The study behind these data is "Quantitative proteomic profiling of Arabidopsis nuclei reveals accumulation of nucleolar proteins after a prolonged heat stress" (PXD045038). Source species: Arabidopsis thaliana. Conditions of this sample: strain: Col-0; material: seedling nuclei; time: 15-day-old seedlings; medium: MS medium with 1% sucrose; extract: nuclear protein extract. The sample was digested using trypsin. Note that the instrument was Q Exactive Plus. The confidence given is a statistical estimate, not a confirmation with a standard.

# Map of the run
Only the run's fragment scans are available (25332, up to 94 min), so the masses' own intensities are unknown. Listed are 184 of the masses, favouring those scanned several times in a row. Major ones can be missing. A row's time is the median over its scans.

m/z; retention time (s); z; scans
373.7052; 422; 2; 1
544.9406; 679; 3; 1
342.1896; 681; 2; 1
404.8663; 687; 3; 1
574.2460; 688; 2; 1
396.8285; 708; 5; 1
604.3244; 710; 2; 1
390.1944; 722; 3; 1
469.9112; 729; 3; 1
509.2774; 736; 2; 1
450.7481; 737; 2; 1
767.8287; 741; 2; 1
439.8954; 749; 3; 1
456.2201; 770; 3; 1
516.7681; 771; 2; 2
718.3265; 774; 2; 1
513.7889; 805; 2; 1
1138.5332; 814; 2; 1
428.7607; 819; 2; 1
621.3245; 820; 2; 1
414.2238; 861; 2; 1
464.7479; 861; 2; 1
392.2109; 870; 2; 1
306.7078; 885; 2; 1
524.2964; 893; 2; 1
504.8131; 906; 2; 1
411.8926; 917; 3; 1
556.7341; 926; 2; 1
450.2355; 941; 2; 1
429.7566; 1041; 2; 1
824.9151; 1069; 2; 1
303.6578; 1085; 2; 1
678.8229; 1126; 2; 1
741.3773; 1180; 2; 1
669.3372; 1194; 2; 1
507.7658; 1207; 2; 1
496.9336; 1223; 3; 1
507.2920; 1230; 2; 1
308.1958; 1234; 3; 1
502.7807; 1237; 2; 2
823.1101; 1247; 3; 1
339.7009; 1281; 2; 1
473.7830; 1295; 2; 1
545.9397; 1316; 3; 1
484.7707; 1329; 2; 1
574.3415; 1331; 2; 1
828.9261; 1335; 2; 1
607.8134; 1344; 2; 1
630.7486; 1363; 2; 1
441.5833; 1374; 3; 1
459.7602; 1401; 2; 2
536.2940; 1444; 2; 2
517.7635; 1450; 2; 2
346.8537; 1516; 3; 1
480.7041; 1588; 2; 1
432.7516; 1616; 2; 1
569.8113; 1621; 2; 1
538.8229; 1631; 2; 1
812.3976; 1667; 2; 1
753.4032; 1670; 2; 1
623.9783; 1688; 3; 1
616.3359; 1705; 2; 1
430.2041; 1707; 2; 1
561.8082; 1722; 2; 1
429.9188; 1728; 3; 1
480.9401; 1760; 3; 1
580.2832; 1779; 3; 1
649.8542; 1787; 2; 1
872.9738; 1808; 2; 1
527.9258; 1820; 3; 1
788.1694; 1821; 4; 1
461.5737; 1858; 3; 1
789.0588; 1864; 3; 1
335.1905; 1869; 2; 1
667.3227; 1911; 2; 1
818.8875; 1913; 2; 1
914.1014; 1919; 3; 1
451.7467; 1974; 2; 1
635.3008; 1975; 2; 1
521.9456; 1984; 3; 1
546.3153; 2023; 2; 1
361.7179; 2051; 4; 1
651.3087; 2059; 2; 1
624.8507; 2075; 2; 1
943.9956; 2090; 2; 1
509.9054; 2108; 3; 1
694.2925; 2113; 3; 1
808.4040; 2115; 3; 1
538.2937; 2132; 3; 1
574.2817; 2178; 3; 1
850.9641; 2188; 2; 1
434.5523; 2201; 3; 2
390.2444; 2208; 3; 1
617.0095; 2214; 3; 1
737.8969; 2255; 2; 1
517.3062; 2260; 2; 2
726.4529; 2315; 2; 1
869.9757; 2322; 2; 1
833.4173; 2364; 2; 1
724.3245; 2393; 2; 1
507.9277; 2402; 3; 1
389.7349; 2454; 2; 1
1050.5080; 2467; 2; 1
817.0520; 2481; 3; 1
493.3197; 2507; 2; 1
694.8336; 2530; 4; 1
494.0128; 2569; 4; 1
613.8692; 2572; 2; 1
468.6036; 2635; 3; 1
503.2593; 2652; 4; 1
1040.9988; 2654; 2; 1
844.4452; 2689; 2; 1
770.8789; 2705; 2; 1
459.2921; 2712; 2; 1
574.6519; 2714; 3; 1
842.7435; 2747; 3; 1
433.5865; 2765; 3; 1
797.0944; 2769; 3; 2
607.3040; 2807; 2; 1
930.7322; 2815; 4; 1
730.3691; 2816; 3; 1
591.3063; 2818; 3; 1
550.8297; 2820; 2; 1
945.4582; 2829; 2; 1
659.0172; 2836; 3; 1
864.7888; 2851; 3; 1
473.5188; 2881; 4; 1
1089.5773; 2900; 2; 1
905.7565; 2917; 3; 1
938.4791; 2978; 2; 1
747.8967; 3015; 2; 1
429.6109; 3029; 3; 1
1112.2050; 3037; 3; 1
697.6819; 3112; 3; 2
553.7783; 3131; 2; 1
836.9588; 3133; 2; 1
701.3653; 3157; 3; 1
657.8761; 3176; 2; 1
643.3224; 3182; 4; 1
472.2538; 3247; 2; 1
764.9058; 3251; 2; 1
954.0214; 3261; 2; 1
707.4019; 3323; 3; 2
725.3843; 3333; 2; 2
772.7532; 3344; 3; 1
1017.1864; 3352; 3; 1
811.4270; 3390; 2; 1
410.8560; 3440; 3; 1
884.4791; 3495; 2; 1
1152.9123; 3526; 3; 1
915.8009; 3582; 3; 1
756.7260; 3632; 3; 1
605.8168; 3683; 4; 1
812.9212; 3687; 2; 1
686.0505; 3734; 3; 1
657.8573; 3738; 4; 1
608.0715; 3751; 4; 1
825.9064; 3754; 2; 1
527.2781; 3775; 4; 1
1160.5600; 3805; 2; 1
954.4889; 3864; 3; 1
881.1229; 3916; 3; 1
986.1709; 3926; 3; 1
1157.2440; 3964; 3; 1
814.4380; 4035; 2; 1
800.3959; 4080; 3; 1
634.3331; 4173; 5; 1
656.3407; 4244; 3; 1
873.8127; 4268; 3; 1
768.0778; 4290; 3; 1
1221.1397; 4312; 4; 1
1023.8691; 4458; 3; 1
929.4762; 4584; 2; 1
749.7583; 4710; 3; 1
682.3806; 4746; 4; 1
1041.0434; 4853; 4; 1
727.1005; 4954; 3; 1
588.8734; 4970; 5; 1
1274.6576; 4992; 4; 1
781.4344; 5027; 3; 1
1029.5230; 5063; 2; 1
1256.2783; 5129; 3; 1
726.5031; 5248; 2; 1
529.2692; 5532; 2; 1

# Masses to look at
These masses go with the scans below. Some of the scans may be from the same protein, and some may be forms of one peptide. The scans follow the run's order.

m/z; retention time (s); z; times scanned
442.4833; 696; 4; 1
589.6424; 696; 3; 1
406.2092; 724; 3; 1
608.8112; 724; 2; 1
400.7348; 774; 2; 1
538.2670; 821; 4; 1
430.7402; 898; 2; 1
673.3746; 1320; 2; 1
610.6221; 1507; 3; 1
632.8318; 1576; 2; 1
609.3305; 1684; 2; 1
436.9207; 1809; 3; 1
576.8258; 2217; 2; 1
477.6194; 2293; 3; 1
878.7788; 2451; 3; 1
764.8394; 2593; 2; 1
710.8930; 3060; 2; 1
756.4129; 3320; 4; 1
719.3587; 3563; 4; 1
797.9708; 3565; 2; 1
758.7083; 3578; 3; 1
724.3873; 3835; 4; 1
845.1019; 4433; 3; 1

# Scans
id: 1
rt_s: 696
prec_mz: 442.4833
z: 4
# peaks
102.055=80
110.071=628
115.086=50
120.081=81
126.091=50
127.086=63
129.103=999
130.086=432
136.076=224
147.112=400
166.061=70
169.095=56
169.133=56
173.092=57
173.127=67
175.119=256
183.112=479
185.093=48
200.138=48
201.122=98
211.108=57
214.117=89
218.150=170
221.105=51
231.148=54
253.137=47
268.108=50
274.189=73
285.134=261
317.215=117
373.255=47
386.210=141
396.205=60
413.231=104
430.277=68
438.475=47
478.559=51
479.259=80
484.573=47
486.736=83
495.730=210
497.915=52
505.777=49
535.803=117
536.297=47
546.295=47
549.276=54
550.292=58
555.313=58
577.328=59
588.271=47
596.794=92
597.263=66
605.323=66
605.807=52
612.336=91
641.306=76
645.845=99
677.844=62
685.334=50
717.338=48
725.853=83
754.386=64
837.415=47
Annotated peaks: y1 +K 147.112, y2 +A 218.150, y3 +V 317.215, y9++ 479.259, y10++ +L 535.803, y12++ +HM[Oxidation] 677.844, y13+++ +H 497.915, b3 +KFH 413.231, b4 +H 550.292, b12++ 725.853, y1-H2O 129.103, y1-NH3 130.086, y2-H2O 200.138, y2-NH3 201.122, y12-CH4SO++ 645.845, b3-NH3 396.205, b12-NH3++ 717.338, imm. H 110.071, imm. F 120.081
Sequences that fit:
1. KFHHM[Oxidation]LSGRPQDVAK | 0.99
From: Bet v I/Major latex protein domain-containing protein (At1g23130, A0A5S9VMU6)

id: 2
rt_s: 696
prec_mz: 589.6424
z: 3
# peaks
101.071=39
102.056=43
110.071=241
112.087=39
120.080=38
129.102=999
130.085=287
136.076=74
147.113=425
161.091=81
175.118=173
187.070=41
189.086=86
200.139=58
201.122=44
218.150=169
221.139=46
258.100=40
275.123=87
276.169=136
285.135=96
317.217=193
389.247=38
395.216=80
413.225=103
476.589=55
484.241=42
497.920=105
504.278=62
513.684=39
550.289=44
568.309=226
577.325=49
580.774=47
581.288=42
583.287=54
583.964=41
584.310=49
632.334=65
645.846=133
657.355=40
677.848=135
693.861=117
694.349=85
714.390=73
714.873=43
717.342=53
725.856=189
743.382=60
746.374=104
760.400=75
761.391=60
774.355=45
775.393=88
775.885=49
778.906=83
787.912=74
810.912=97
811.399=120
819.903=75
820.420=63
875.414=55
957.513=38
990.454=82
The same neutral mass as scan 1, in a different charge state and at about the same time. Shared peaks include scan 1's b3, b4, b12++, y1, y2, y3, y12++ and y13+++.
Annotated peaks: y1 +K 147.113, y2 +A 218.150, y3 +V 317.217, y6 +PQD 657.355, y9 +SGR 957.513, y12++ +HM[Oxidation]L 677.848, y13++ +H 746.374, y13+++ 497.920, y14++ +F 819.903, b2 +KF 276.169, b3 +H 413.225, b4 +H 550.289, b12++ 725.856, b13++ +V 775.393, b14++ +A 810.912, y1-H2O 129.102, y1-NH3 130.085, y2-H2O 200.139, y2-NH3 201.122, y12-CH4SO++ 645.846, y14-CH4SO++ 787.912, y14-NH3++ 811.399, b3-H2O 395.216, b12-NH3++ 717.342, precursor-CH4SO+++ 568.309, precursor-NH3+++ 583.964, HH internal 275.123, FH internal 285.135, imm. Q 101.071, imm. H 110.071, imm. R-NH3 112.087, imm. F 120.080
Sequences that fit:
1. KFHHM[Oxidation]LSGRPQDVAK | 0.99
From: Bet v I/Major latex protein domain-containing protein (At1g23130, A0A5S9VMU6)

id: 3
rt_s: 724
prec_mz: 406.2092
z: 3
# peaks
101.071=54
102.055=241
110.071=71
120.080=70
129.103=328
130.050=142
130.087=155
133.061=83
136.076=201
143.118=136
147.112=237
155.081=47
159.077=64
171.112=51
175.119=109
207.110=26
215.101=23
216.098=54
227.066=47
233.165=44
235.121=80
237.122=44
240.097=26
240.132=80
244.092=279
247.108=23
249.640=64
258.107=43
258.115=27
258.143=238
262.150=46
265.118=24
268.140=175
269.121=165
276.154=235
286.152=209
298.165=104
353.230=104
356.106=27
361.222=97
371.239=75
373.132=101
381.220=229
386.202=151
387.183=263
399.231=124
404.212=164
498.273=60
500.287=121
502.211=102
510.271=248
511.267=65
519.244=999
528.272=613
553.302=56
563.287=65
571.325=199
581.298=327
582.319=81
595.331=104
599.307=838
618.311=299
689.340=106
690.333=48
Annotated peaks: y1 +K 147.112, y2 +E 276.154, y3 +Q 404.212, y4 +D 519.244, y5 +V 618.311, y6 +A 689.340, b2 +ER 286.152, b3 +I 399.231, b4 +E 528.272, b5 +A 599.307, y1-H2O 129.103, y1-NH3 130.087, y2-H2O 258.143, y3-H2O 386.202, y3-NH3 387.183, y4-NH3 502.211, b2-H2O 268.140, b2-NH3 269.121, b3-H2O 381.220, b4-H2O 510.271, b5-H2O 581.298, a1 102.055, a3 371.239, AV-CO internal 143.118, AV internal 171.112, VD internal 215.101, DQ-CO internal 216.098, QE-H2O internal 240.097, DQ internal 244.092, QE internal 258.107, DQE internal 373.132, imm. Q 101.071
Sequences that fit:
1. ERIEAVDQEK | 0.99
From: Bet v I/Major latex protein domain-containing protein (At1g23130, A0A5S9VMU6)

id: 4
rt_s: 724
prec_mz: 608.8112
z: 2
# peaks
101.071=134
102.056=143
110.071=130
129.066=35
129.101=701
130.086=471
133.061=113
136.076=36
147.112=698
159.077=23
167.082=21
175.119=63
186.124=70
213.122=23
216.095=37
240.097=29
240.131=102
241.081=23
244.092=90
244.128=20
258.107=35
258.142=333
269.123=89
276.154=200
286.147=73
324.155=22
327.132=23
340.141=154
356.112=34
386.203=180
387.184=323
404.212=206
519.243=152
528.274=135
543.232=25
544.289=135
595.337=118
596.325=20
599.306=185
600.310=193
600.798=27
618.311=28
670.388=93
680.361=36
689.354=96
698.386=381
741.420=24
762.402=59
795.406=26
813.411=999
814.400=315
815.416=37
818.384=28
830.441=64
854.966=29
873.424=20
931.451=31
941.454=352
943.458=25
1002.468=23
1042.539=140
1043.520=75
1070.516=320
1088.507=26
Same neutral mass as scan 3, at another charge and at about the same time. Recurring here: that scan's b4, b5, y1, y2, y3, y4, y5 and y6.
Annotated peaks: y1 +K 147.112, y2 +E 276.154, y3 +Q 404.212, y4 +D 519.243, y5 +V 618.311, y6 +A 689.354, y7 +E 818.384, y9++ +RI 544.289, b2 +ER 286.147, b4 +IE 528.274, b5 +A 599.306, b6 +V 698.386, b7 +D 813.411, b8 +Q 941.454, b9 +E 1070.516, y1-H2O 129.101, y1-NH3 130.086, y2-H2O 258.142, y3-H2O 386.203, y3-NH3 387.184, b2-NH3 269.123, b6-H2O 680.361, b7-H2O 795.406, a1 102.056, a6 670.388, precursor-NH3++ 600.310, DQ-CO internal 216.095, QE-H2O internal 240.097, DQ internal 244.092, QE internal 258.107, imm. Q 101.071
Sequences that fit:
1. ERIEAVDQEK | 0.99
From: Bet v I/Major latex protein domain-containing protein (At1g23130, A0A5S9VMU6)

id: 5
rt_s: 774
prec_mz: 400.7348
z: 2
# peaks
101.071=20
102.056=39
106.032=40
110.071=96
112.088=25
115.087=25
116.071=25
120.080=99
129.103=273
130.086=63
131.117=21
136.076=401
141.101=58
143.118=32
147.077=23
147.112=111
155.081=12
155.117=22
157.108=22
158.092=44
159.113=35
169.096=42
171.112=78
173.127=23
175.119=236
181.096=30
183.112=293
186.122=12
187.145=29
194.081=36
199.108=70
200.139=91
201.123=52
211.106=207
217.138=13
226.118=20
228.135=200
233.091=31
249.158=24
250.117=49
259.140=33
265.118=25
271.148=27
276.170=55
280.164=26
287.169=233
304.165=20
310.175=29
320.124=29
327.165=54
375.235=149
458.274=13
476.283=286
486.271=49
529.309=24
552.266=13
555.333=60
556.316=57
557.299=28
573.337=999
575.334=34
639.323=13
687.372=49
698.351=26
Annotated peaks: y1 +R 175.119, y2 +T 276.170, y3 +V 375.235, y4 +T 476.283, y5 +P 573.337, y5++ 287.169, y6 +N 687.372, b2 +LN 228.135, y1-H2O 157.108, y1-NH3 158.092, y2-NH3 259.140, y4-H2O 458.274, y5-H2O 555.333, y5-NH3 556.316, b2-NH3 211.106, a2 200.139, PT-CO internal 171.112, TV-CO internal 173.127, PT-H2O internal 181.096, TV-H2O internal 183.112, PT internal 199.108, TV internal 201.123, imm. R-NH3 112.088
Sequences that fit:
1. LNPTVTR | 0.95
From: Uncharacterized GPI-anchored protein At5g19250 (At5g19250, P59833)

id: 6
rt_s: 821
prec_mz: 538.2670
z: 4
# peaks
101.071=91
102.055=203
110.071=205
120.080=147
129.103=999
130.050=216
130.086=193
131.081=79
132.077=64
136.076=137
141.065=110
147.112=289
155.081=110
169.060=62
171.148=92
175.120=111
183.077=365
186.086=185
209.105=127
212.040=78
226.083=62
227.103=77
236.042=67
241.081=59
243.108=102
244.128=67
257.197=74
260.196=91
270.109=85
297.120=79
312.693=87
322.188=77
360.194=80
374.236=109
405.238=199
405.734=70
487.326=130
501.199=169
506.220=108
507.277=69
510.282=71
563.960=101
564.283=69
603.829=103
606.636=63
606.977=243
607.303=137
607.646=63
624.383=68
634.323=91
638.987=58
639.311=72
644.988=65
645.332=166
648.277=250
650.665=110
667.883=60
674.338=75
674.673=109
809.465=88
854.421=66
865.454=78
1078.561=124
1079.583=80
Annotated peaks: y1 +K 147.112, y2 +L 260.196, y3 +N 374.236, y4 +I 487.326, y5 +H 624.383, y5++ 312.693, y8 +GGA 809.465, y8++ 405.238, y11 +PGD 1078.561, y11+++ 360.194, y12++ +K 603.829, y13++ +K 667.883, y16++ +EED 854.421, y18+++ +NQ 650.665, y19+++ +A 674.338, b1 +[Acetyl]-S 130.050, y1-H2O 129.103, y1-NH3 130.086, b2-H2O 183.077, b3-H2O 297.120, a1 102.055, GGA internal 186.086, PGD internal 270.109, AHI internal 322.188, imm. Q 101.071, imm. H 110.071, y19+++ iso1 674.673
Sequences that fit:
1. [Acetyl]-SANQEEDKKPGDGGAHINLK | 0.99
From: Small ubiquitin-related modifier 1 (SUMO1, P55852)

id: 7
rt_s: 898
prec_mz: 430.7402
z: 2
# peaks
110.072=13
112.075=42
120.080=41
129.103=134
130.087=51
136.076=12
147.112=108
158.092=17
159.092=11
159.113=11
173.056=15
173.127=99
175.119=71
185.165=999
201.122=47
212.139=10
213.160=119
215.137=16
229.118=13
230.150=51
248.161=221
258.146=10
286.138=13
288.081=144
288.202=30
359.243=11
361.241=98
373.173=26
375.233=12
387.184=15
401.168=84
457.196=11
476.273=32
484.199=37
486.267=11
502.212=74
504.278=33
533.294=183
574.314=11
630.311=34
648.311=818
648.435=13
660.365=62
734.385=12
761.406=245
Annotated peaks: y1 +K 147.112, y2 +T 248.161, y3 +L 361.241, y4 +D 476.273, y5 +G 533.294, y7 +ID 761.406, b2 +VI 213.160, y1-H2O 129.103, y1-NH3 130.087, y2-H2O 230.150, y5-H2O++ 258.146, y6-H2O 630.311, a2 185.165, DG internal 173.056, ID-CO internal 201.122, ID internal 229.118, IDG internal 286.138, DGD internal 288.081, IDGD internal 401.168
Sequences that fit:
1. VIDGDLTK | 0.99
From: Bet v I/Major latex protein domain-containing protein (At1g23130, A0A5S9VMU6)

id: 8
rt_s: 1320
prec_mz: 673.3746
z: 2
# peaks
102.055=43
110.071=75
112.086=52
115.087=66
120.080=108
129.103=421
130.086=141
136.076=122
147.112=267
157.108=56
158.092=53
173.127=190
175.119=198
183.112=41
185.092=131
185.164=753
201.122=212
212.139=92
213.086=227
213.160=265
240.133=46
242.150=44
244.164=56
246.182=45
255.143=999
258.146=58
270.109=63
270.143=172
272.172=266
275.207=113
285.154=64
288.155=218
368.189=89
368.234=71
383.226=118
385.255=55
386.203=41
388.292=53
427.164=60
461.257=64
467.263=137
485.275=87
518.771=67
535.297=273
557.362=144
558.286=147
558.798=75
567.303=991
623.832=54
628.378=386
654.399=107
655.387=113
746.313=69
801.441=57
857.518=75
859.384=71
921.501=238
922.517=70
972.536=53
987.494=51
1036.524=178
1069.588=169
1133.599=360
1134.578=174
Annotated peaks: y1 +K 147.112, y2 +K 275.207, y3 +I 388.292, y8 921.501, y8++ 461.257, y9 +D 1036.524, y9++ 518.771, y10 +P 1133.599, y10++ 567.303, y11++ +L 623.832, b2 +VL 213.160, y1-H2O 129.103, y1-NH3 130.086, y9-CH4SO 972.536, y10-CH4SO 1069.588, y10-CH4SO++ 535.297, y10-H2O++ 558.286, a2 185.164, GSL-H2O internal 240.133, GSL internal 258.146, PDG internal 270.109, imm. E 102.055
Sequences that fit:
1. VLPDGSLM[Oxidation]EIKK | 0.99
From: Enoyl-[acyl-carrier-protein] reductase [NADH], chloroplastic (MOD1, Q9SLA8)

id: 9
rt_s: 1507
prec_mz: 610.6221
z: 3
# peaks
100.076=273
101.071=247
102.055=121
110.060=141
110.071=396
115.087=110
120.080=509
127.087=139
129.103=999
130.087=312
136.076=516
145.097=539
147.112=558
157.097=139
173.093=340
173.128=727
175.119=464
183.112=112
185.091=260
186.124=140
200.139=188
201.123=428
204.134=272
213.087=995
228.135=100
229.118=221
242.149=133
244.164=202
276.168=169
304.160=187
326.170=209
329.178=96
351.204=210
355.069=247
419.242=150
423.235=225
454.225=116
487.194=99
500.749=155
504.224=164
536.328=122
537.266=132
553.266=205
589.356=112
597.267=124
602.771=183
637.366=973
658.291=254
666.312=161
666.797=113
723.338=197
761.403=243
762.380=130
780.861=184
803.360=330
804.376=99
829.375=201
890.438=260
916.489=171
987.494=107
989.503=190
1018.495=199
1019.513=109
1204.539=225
Annotated peaks: y1 +K 147.112, y2 +G 204.134, y3 +F 351.204, y5 +GE 537.266, y6 +E 666.312, y7 +H 803.360, y9 +AL 987.494, y11 +GC[Carbamidomethyl] 1204.539, y11++ 602.771, y12++ +Q 666.797, y13++ +I 723.338, y14++ +D 780.861, y15++ +P 829.375, b2 +AT 173.093, y1-H2O 129.103, y1-NH3 130.087, y2-H2O 186.124, y12-NH3++ 658.291, a2 145.097, a3 242.149, PDI internal 326.170, imm. Q 101.071, imm. E 102.055, imm. H 110.071, imm. F 120.080
Sequences that fit:
1. ATPDIQGC[Carbamidomethyl]ALHEGEFGK | 0.99
From: Bet v I/Major latex protein domain-containing protein (At1g23130, A0A5S9VMU6)

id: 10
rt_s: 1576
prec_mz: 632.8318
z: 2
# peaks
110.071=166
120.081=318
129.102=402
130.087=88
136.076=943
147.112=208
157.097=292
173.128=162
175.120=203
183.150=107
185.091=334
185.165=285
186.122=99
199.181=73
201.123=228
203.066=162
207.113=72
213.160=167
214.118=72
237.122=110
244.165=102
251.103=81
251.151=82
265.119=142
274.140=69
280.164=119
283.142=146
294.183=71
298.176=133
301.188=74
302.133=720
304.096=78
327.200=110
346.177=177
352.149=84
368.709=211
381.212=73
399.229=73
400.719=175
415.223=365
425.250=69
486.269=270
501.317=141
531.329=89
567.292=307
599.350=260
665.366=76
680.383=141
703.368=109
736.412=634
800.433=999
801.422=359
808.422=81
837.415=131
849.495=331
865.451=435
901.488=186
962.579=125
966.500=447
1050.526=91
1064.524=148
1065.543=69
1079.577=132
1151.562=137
Annotated peaks: y1 +R 175.120, y4 +VIN 501.317, y6 +SD 703.368, y7 +P 800.433, y7++ 400.719, y8 +T 901.488, y9 +Y 1064.524, y10 +S 1151.562, b2 +IS 201.123, y10-H2O++ 567.292, b3-H2O 346.177, a2 173.128, SYT internal 352.149, SDVI internal 415.223, imm. Y 136.076
Sequences that fit:
1. ISYTPSDVINR | 0.99
From: Large ribosomal subunit protein bL28c (RPL28, O22795)

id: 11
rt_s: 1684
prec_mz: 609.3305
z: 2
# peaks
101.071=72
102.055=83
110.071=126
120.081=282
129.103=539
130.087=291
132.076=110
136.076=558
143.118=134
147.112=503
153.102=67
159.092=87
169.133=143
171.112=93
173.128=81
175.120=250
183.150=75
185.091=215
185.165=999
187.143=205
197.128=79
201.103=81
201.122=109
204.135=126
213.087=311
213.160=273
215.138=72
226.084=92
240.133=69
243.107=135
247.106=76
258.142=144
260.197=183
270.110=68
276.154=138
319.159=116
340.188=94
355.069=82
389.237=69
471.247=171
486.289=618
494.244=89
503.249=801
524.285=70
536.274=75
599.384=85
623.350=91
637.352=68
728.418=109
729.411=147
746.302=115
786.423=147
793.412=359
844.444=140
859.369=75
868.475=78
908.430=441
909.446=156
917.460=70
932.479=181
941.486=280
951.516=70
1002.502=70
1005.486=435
Against scan 8, the neutral mass is about 128.09 Da lighter. Recurring here: scan 8's b2 and y1. Shifted by that mass, divided by the ion's charge: that scan's y3 to 260.197 (y2 here), y8 to 793.412 (y7 here), y9 to 908.430 (y8 here), y10++ to 503.249 (y9++ here).
Annotated peaks: y1 +K 147.112, y2 +I 260.197, y3 +E 389.237, y4 +M[Oxidation] 536.274, y7 +GSL 793.412, y8 +D 908.430, y9 +P 1005.486, y9++ 503.249, b2 +VL 213.160, y1-H2O 129.103, y1-NH3 130.087, y7-CH4SO 729.411, y8-CH4SO 844.444, y9-CH4SO 941.486, y9-CH4SO++ 471.247, y9-H2O++ 494.244, a2 185.165, GSL-H2O internal 240.133, GSL internal 258.142, PDG internal 270.110, imm. E 102.055
Sequences that fit:
1. VLPDGSLM[Oxidation]EIK | 0.99
From: Enoyl-[acyl-carrier-protein] reductase [NADH], chloroplastic (MOD1, Q9SLA8)

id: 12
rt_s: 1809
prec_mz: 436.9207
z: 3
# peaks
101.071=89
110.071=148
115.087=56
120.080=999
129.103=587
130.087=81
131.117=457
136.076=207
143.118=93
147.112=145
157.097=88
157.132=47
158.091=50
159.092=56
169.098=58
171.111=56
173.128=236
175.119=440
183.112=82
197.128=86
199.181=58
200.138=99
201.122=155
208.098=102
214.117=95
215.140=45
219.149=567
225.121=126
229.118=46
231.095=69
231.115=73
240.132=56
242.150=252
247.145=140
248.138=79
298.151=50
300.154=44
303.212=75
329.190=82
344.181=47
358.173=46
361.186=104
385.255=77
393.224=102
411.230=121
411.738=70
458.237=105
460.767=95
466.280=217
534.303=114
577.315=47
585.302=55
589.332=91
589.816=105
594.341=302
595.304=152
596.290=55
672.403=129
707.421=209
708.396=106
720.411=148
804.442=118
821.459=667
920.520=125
Annotated peaks: y1 +R 175.119, y2 +K 303.212, y3 +Y 466.280, y4 +Q 594.341, y5 +L 707.421, y6 +N 821.459, y6++ 411.230, y7 +V 920.520, y7++ 460.767, y8++ +F 534.303, b2 +LQ 242.150, y1-NH3 158.091, y4-NH3 577.315, y6-NH3 804.442, y9-NH3++ 589.816, b2-NH3 225.121, b5-NH3 585.302, VN internal 214.117, FV-CO internal 219.149, FV internal 247.145, FVN internal 361.186, imm. Q 101.071, imm. F 120.080, imm. Y 136.076
Sequences that fit:
1. LQFVNLQYKR | 0.99
From: Large ribosomal subunit protein bL28c (RPL28, O22795)

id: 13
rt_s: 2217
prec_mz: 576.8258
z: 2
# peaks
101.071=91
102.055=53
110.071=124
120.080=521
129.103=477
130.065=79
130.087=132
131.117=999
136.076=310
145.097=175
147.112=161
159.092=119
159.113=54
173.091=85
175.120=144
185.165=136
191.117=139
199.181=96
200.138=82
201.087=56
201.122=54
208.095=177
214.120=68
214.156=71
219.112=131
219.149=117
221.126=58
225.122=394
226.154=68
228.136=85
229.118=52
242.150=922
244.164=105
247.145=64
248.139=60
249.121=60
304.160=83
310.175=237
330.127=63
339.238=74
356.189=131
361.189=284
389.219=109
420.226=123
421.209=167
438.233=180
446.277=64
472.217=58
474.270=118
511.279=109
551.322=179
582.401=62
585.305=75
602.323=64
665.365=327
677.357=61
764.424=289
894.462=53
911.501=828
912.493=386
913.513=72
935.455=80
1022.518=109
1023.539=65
Relative to scan 12, this peptide measures about 156.10 Da lighter. Shared peaks include that scan's b2. Moved by the same mass: that scan's y2 to 147.112 (y1 here), y3 to 310.175 (y2 here), y4 to 438.233 (y3 here), y5 to 551.322 (y4 here), y6 to 665.365 (y5 here).
Annotated peaks: y1 +K 147.112, y2 +Y 310.175, y3 +Q 438.233, y4 +L 551.322, y5 +N 665.365, y6 +V 764.424, y7 +F 911.501, b2 +LQ 242.150, b3 +F 389.219, b5 +VN 602.323, y1-H2O 129.103, y1-NH3 130.087, y3-H2O 420.226, y3-NH3 421.209, y7-NH3 894.462, y8-NH3 1022.518, b2-NH3 225.122, b5-NH3 585.305, a2 214.156, NL-CO internal 200.138, VN internal 214.120, FV-CO internal 219.149, NL internal 228.136, FV internal 247.145, NLQ internal 356.189, FVN internal 361.189, FVNL internal 474.270, imm. Q 101.071, imm. F 120.080, imm. Y 136.076
Sequences that fit:
1. LQFVNLQYK | 0.99
From: Large ribosomal subunit protein bL28c (RPL28, O22795)

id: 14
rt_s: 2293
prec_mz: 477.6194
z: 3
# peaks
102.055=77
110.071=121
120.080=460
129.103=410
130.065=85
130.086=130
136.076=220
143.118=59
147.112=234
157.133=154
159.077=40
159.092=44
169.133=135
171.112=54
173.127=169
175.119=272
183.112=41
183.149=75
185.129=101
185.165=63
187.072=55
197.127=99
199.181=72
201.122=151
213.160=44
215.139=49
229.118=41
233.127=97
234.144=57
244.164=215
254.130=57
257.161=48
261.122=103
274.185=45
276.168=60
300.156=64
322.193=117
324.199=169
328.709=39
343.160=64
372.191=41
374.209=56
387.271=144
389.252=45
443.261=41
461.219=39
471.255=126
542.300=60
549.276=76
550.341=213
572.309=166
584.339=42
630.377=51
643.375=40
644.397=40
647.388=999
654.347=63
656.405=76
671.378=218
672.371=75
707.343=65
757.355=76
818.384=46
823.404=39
Annotated peaks: y1 +R 175.119, y2 +V 274.185, y3 +L 387.271, y4 +Y 550.341, y5 +P 647.388, y5++ 324.199, b2 +SL 201.122, b5 +KQD 572.309, b6 +V 671.378, y2-NH3 257.161, b2-H2O 183.112, b6-NH3 654.347, a2 173.127, a6 643.375, QDV internal 343.160, KQD internal 372.191, LPY internal 374.209, KQDV internal 471.255, imm. Y 136.076
Sequences that fit:
1. SLKQDVLPYLVR | 0.99
From: Translation initiation factor eIF2B subunit gamma (At5g19485, Q1G3F7)

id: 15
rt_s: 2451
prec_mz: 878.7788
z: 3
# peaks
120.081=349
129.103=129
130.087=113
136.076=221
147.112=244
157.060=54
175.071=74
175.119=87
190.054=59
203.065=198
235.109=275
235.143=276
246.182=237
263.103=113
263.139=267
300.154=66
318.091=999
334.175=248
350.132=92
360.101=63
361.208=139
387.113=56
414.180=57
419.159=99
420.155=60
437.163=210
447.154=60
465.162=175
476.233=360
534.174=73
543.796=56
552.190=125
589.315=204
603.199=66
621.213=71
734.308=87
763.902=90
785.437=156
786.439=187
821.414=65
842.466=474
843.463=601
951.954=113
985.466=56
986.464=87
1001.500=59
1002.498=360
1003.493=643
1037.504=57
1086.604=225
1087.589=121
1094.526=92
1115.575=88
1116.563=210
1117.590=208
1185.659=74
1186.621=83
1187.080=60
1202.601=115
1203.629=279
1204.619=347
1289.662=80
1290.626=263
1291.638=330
Annotated peaks: y1 +R 175.119, y9 1086.604, y9++ 543.796, y10 +V 1185.659, y13++ +PED 763.902, y16++ +FDN 951.954, y17++ +V 1001.500, y19++ +DA 1094.526, b2 +VY 263.139, b3 +A 334.175, y7-NH3 843.463, a2 235.143, ALD internal 300.154, imm. F 120.081, imm. Y 136.076
Sequences that fit:
1. VYALDAVFDNPEDVPEDVKTNKR | 0.90
From: Enoyl-[acyl-carrier-protein] reductase [NADH], chloroplastic (MOD1, Q9SLA8)
Probable second peptide in the scan: SDDFSSLC[Carbamidomethyl]GPVIDDVK, charge 2, m/z 877.41; its peaks: y1 147.112, b2 203.065, y2 246.182, b3 318.091, y3 361.208, b4 465.162, y4 476.233, b5 552.190, y5 589.315, y7 785.437, y8 842.466, y9 1002.498, y10 1115.575, y11 1202.601

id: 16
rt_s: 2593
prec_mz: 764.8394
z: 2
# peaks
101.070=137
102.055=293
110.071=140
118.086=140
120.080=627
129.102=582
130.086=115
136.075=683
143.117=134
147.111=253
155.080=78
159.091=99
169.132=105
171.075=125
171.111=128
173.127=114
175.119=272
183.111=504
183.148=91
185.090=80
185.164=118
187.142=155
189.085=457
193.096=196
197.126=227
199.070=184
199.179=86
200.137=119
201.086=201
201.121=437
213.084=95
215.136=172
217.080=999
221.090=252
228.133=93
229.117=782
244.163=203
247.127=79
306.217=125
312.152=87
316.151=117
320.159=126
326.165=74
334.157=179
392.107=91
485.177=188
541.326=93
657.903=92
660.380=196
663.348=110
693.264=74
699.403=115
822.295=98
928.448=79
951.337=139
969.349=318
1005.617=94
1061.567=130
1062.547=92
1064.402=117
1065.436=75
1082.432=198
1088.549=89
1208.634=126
Annotated peaks: y1 +V 118.086, y2 +E 247.127, y3 +S 334.157, b2 +LT 215.136, b8 969.349, b9 +L 1082.432, y2-H2O 229.117, y3-H2O 316.151, b2-H2O 197.126, b3-H2O 326.165, b8-H2O 951.337, a2 187.142, M[Oxidation]DE internal 392.107, imm. E 102.055
Sequences that fit:
1. LTESM[Oxidation]DEM[Oxidation]LLSEV | 0.99
From: Bet v I/Major latex protein domain-containing protein (At1g23130, A0A5S9VMU6)

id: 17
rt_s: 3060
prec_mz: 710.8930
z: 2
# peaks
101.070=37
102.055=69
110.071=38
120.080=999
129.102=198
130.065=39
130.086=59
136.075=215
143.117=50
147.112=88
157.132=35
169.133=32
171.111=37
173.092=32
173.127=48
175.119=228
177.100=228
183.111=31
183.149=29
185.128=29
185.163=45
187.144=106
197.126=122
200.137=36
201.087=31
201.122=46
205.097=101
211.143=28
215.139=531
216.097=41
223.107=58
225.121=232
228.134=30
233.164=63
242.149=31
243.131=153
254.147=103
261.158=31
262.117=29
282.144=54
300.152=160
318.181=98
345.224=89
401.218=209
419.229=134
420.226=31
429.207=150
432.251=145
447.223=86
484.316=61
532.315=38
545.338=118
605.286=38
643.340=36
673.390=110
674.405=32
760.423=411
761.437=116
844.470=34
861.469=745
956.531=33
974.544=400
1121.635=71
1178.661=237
Annotated peaks: y1 +R 175.119, y3 +GL 345.224, y4 +S 432.251, y5 +L 545.338, y6 +Q 673.390, y7 +S 760.423, y8 +T 861.469, y9 +L 974.544, y10 +F 1121.635, y11 +G 1178.661, b2 +EL 243.131, b3 +G 300.152, b4 +F 447.223, y9-H2O 956.531, b2-H2O 225.121, b3-H2O 282.144, b4-H2O 429.207, b6-H2O 643.340, a1 102.055, a2 215.139, LG-CO internal 143.117, LG internal 171.111, LS-CO internal 173.127, GF-CO internal 177.100, LS-H2O internal 183.111, LS internal 201.122, GF internal 205.097, SQ internal 216.097, FL-CO internal 233.164, QL internal 242.149, FL internal 261.158, LGF internal 318.181, imm. Q 101.070, imm. F 120.080
Sequences that fit:
1. ELGFLTSQLSGLR | 0.99
From: Large ribosomal subunit protein bL28c (RPL28, O22795)

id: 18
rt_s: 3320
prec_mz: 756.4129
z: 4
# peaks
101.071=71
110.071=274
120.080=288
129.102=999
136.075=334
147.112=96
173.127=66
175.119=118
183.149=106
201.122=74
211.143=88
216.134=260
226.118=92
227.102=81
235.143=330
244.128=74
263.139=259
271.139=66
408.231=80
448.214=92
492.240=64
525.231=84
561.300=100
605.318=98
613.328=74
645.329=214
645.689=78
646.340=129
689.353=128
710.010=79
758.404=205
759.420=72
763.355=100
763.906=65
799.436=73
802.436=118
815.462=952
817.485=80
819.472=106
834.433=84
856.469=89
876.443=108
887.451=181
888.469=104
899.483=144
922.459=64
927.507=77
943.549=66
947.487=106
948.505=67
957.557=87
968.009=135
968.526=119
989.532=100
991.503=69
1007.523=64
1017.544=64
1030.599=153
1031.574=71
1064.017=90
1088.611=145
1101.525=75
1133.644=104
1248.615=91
Annotated peaks: y1 +R 175.119, y4 +ETS 492.240, y5 +L 605.318, y7 +PL 815.462, y7++ 408.231, y8 +K 943.549, y9 +S 1030.599, y14++ 763.906, y15++ +A 799.436, y17++ +SL 899.483, y18++ +H 968.009, y18+++ 645.689, y19++ +V 1017.544, b2 +KD 244.128, b4 +FG 448.214, b7 +SID 763.355, b8 +I 876.443, b9 +L 989.532, b10 +V 1088.611, b11++ +H 613.328, b16++ 834.433, b18++ +PE 947.487, b2-H2O 226.118, b2-NH3 227.102, a2 216.134, SI-CO internal 173.127, PL-CO internal 183.149, SI internal 201.122, PL internal 211.143, imm. H 110.071, imm. F 120.080
Sequences that fit:
1. KDFGSIDILVHSLANGPEVSKPLLETSR | 0.99
From: Enoyl-[acyl-carrier-protein] reductase [NADH], chloroplastic (MOD1, Q9SLA8)

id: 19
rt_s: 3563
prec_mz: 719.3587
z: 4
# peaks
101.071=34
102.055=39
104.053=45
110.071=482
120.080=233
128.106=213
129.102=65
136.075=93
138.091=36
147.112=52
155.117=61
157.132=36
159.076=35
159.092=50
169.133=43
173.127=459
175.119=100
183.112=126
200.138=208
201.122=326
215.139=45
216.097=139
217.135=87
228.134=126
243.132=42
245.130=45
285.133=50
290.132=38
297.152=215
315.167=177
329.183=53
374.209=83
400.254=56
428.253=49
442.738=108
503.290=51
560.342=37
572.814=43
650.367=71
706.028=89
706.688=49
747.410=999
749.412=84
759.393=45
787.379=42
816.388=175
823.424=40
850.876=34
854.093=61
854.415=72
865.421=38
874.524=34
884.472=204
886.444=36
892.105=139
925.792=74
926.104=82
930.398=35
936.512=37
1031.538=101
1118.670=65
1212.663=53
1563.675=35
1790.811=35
Annotated peaks: y1 +R 175.119, y5 503.290, y6 +F 650.367, y7 +P 747.410, y7++ 374.209, y8 +H 884.472, y8++ 442.738, y9 +F 1031.538, y10++ +L 572.814, y13++ +LME 759.393, y18+++ 706.028, y20+++ +ED 787.379, y21+++ +S 816.388, y22+++ +L 854.093, y23+++ +N 892.105, y24+++ +T 925.792, b2 +VT 201.122, b3 +N 315.167, b4 +L 428.253, b2-H2O 183.112, b3-H2O 297.152, a2 173.127, a4 400.254, NL-CO internal 200.138, EL-CO internal 215.139, TN internal 216.097, LM-CO internal 217.135, NL internal 228.134, EL internal 243.132, LM internal 245.130, FH internal 285.133, TNL internal 329.183, imm. E 102.055, imm. M 104.053, imm. H 110.071, imm. F 120.080
Sequences that fit:
1. VTNLSEDTREPDLMELFHPFGAVTR | 0.99
From: Eukaryotic translation initiation factor 3 subunit G (AT9943_LOCUS10712, A0A7G2EKT1)

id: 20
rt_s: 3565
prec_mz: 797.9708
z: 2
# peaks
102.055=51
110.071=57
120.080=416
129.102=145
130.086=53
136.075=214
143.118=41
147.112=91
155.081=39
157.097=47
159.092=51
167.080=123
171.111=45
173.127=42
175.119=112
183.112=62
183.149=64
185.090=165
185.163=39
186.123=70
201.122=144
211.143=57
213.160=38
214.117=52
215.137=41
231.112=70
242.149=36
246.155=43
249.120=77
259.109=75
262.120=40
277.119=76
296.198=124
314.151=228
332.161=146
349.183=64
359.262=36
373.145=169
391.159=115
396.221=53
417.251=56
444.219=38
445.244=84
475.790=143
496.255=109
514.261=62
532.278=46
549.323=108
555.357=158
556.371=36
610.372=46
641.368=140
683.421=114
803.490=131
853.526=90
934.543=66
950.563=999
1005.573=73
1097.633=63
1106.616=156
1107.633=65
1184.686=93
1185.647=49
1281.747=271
Annotated peaks: y1 +R 175.119, y2 +A 246.155, y5 +PIV 555.357, y6 +Q 683.421, y8 +GI 853.526, y9 +P 950.563, y9++ 475.790, y10 +F 1097.633, y10++ 549.323, y11 +S 1184.686, y12 +P 1281.747, y12++ 641.368, b2 +IS 201.122, b2-H2O 183.112, b3-H2O 296.198, a2 173.127, GI-CO internal 143.118, PG internal 155.081, PS-CO internal 157.097, PS-H2O internal 167.080, GI internal 171.111, LP-CO internal 183.149, PS internal 185.090, IV-CO internal 185.163, LP internal 211.143, IV internal 213.160, IQ internal 242.149, PSF-H2O internal 314.151, PSF internal 332.161, PGIQ internal 396.221, LPSF internal 445.244, imm. F 120.080
Sequences that fit:
1. ISLPSFPGIQPIVAR | 0.99
From: Large ribosomal subunit protein bL28c (RPL28, O22795)

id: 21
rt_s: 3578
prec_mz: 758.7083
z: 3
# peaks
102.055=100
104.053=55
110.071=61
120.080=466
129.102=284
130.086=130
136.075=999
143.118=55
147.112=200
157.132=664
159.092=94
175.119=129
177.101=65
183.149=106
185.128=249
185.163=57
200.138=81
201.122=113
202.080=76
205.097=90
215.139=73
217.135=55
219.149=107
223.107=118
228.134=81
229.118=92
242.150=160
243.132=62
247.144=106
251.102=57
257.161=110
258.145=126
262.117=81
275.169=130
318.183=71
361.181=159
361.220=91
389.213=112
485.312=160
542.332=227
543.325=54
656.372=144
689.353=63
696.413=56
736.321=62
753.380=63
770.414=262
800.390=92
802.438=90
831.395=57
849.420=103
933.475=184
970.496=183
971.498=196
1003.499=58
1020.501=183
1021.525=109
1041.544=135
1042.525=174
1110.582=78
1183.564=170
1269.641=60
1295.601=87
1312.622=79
Annotated peaks: y1 +K 147.112, y2 +Q 275.169, y4 +PI 485.312, y5 +G 542.332, y6 +N 656.372, y7 +N 770.414, y8 +Y 933.475, y9 +S 1020.501, y10 +Y 1183.564, y11 +E 1312.622, b2 +AI 185.128, b3 +G 242.150, b4 +F 389.213, b8 849.420, y1-H2O 129.102, y1-NH3 130.086, y2-H2O 257.161, y2-NH3 258.145, y7-NH3 753.380, y9-NH3 1003.499, y11-NH3 1295.601, b8-H2O 831.395, a2 157.132, a4 361.220, GF-CO internal 177.101, ID-CO internal 201.122, GF internal 205.097, IE-CO internal 215.139, YS-CO internal 223.107, ID internal 229.118, IE internal 243.132, YS internal 251.102, IGF internal 318.183, imm. E 102.055, imm. M 104.053, imm. F 120.080, imm. Y 136.075
Sequences that fit:
1. AIGFIDTMIEYSYNNGPIQK | 0.99
From: Enoyl-[acyl-carrier-protein] reductase [NADH], chloroplastic (MOD1, Q9SLA8)

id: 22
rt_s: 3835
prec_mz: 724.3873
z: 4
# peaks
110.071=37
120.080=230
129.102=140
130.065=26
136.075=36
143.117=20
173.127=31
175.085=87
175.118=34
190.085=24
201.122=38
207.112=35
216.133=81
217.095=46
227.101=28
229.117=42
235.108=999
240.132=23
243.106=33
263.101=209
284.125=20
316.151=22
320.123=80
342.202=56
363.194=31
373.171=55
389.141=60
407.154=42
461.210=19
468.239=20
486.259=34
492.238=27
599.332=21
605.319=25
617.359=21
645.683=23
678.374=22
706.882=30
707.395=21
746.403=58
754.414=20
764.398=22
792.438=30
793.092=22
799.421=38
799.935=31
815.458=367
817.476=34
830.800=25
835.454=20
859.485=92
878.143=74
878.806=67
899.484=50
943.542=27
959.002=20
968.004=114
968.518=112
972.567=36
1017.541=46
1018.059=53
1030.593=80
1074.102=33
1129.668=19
Against scan 18, this peptide measures about 128.10 Da lighter. Shared peaks include scan 18's y7, y8, y9, y15++, y17++, y18++, y18+++ and y19++.
Annotated peaks: y1 +R 175.118, y3 +TS 363.194, y4 +E 492.238, y5 +L 605.319, y7 +PL 815.458, y8 +K 943.542, y9 +S 1030.593, y10 +V 1129.668, y12++ +PE 678.374, y13++ +G 706.882, y15++ +AN 799.421, y17++ +SL 899.484, y18++ +H 968.004, y18+++ 645.683, y19++ +V 1017.541, y20++ +L 1074.102, y22+++ +DI 792.438, y25+++ +GSI 878.143, b2 +DF 263.101, b3 +G 320.123, b4 +S 407.154, y18-H2O++ 959.002, b4-H2O 389.141, a2 235.108, SI-CO internal 173.127, SI internal 201.122, SK internal 216.133, PE internal 227.101, ID internal 229.117, ANG internal 243.106, GPE internal 284.125, SID internal 316.151, IDI internal 342.202, GSID internal 373.171, imm. H 110.071, imm. F 120.080
Sequences that fit:
1. DFGSIDILVHSLANGPEVSKPLLETSR | 0.99
From: Enoyl-[acyl-carrier-protein] reductase [NADH], chloroplastic (MOD1, Q9SLA8)

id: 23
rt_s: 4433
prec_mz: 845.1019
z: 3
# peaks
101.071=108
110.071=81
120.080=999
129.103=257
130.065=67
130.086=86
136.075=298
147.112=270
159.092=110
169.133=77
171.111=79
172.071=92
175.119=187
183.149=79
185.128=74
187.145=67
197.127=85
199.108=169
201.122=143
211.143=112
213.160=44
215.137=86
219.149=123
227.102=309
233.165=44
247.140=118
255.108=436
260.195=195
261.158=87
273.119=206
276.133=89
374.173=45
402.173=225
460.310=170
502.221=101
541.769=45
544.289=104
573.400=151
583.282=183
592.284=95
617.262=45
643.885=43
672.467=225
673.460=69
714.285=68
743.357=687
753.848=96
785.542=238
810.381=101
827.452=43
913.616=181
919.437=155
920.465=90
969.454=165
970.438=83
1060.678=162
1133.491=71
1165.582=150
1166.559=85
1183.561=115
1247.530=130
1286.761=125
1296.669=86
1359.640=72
Annotated peaks: y1 +K 147.112, y2 +I 260.195, y3++ +I 187.145, y4 +S 460.310, y5 +L 573.400, y6 +V 672.467, y7 +I 785.542, y8 +Q 913.616, y9 +F 1060.678, y11 +PE 1286.761, y11++ 643.885, b2 +NG 172.071, b3 +T 273.119, b11 1133.491, b12 +N 1247.530, y1-H2O 129.103, y1-NH3 130.086, b3-H2O 255.108, b4-H2O 402.173, PT-CO internal 171.111, PT internal 199.108, LS internal 201.122, IV internal 213.160, PE internal 227.102, FQ internal 276.133, PEF internal 374.173, imm. Q 101.071, imm. F 120.080
Sequences that fit:
1. NGTFPDPTSTDNPEFQIVLSIIK | 0.99
From: Adenosylhomocysteinase 2 (SAHH2, Q9LK36)

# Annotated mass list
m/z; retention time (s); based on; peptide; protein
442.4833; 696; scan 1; KFHHM[Oxidation]LSGRPQDVAK; Bet v I/Major latex protein domain-containing protein (A0A5S9VMU6)
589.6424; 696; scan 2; KFHHM[Oxidation]LSGRPQDVAK; Bet v I/Major latex protein domain-containing protein (A0A5S9VMU6)
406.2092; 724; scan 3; ERIEAVDQEK; Bet v I/Major latex protein domain-containing protein (A0A5S9VMU6)
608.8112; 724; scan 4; ERIEAVDQEK; Bet v I/Major latex protein domain-containing protein (A0A5S9VMU6)
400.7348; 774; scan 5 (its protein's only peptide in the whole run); LNPTVTR; At5g19250 (rests on one peptide)
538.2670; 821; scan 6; [Acetyl]-SANQEEDKKPGDGGAHINLK; SUMO1
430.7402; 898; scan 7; VIDGDLTK; Bet v I/Major latex protein domain-containing protein (A0A5S9VMU6)
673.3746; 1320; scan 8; VLPDGSLM[Oxidation]EIKK; MOD1
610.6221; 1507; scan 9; ATPDIQGC[Carbamidomethyl]ALHEGEFGK; Bet v I/Major latex protein domain-containing protein (A0A5S9VMU6)
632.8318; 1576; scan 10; ISYTPSDVINR; RPL28
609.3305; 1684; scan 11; VLPDGSLM[Oxidation]EIK; MOD1
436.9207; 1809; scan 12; LQFVNLQYKR; RPL28
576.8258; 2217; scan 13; LQFVNLQYK; RPL28
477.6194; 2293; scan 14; SLKQDVLPYLVR; Translation initiation factor eIF2B subunit gamma (Q1G3F7)
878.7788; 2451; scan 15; VYALDAVFDNPEDVPEDVKTNKR; MOD1
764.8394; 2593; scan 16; LTESM[Oxidation]DEM[Oxidation]LLSEV; Bet v I/Major latex protein domain-containing protein (A0A5S9VMU6)
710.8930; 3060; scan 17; ELGFLTSQLSGLR; RPL28
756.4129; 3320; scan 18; KDFGSIDILVHSLANGPEVSKPLLETSR; MOD1
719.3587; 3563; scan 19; VTNLSEDTREPDLMELFHPFGAVTR; Eukaryotic translation initiation factor 3 subunit G (A0A7G2EKT1)
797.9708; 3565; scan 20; ISLPSFPGIQPIVAR; RPL28
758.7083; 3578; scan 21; AIGFIDTMIEYSYNNGPIQK; MOD1
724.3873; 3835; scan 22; DFGSIDILVHSLANGPEVSKPLLETSR; MOD1
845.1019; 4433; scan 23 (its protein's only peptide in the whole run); NGTFPDPTSTDNPEFQIVLSIIK; SAHH2 (rests on one peptide)

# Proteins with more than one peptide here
- Scans 1, 2, 3, 4, 7, 9 and 16: 5 peptides of Bet v I/Major latex protein domain-containing protein (At1g23130, A0A5S9VMU6). These scans cover residues 26-57, 77-86, 93-100 and 148-160 of its 160 residues.
- Scans 8, 11, 15, 18, 21 and 22: 6 peptides of Enoyl-[acyl-carrier-protein] reductase [NADH], chloroplastic (MOD1, Q9SLA8). These scans cover residues 149-183, 201-228 and 319-338 of its 390 residues.
- Scans 10, 12, 13, 17 and 20: 5 peptides of Large ribosomal subunit protein bL28c (RPL28, O22795). These scans cover residues 29-67 and 93-102 of its 143 residues.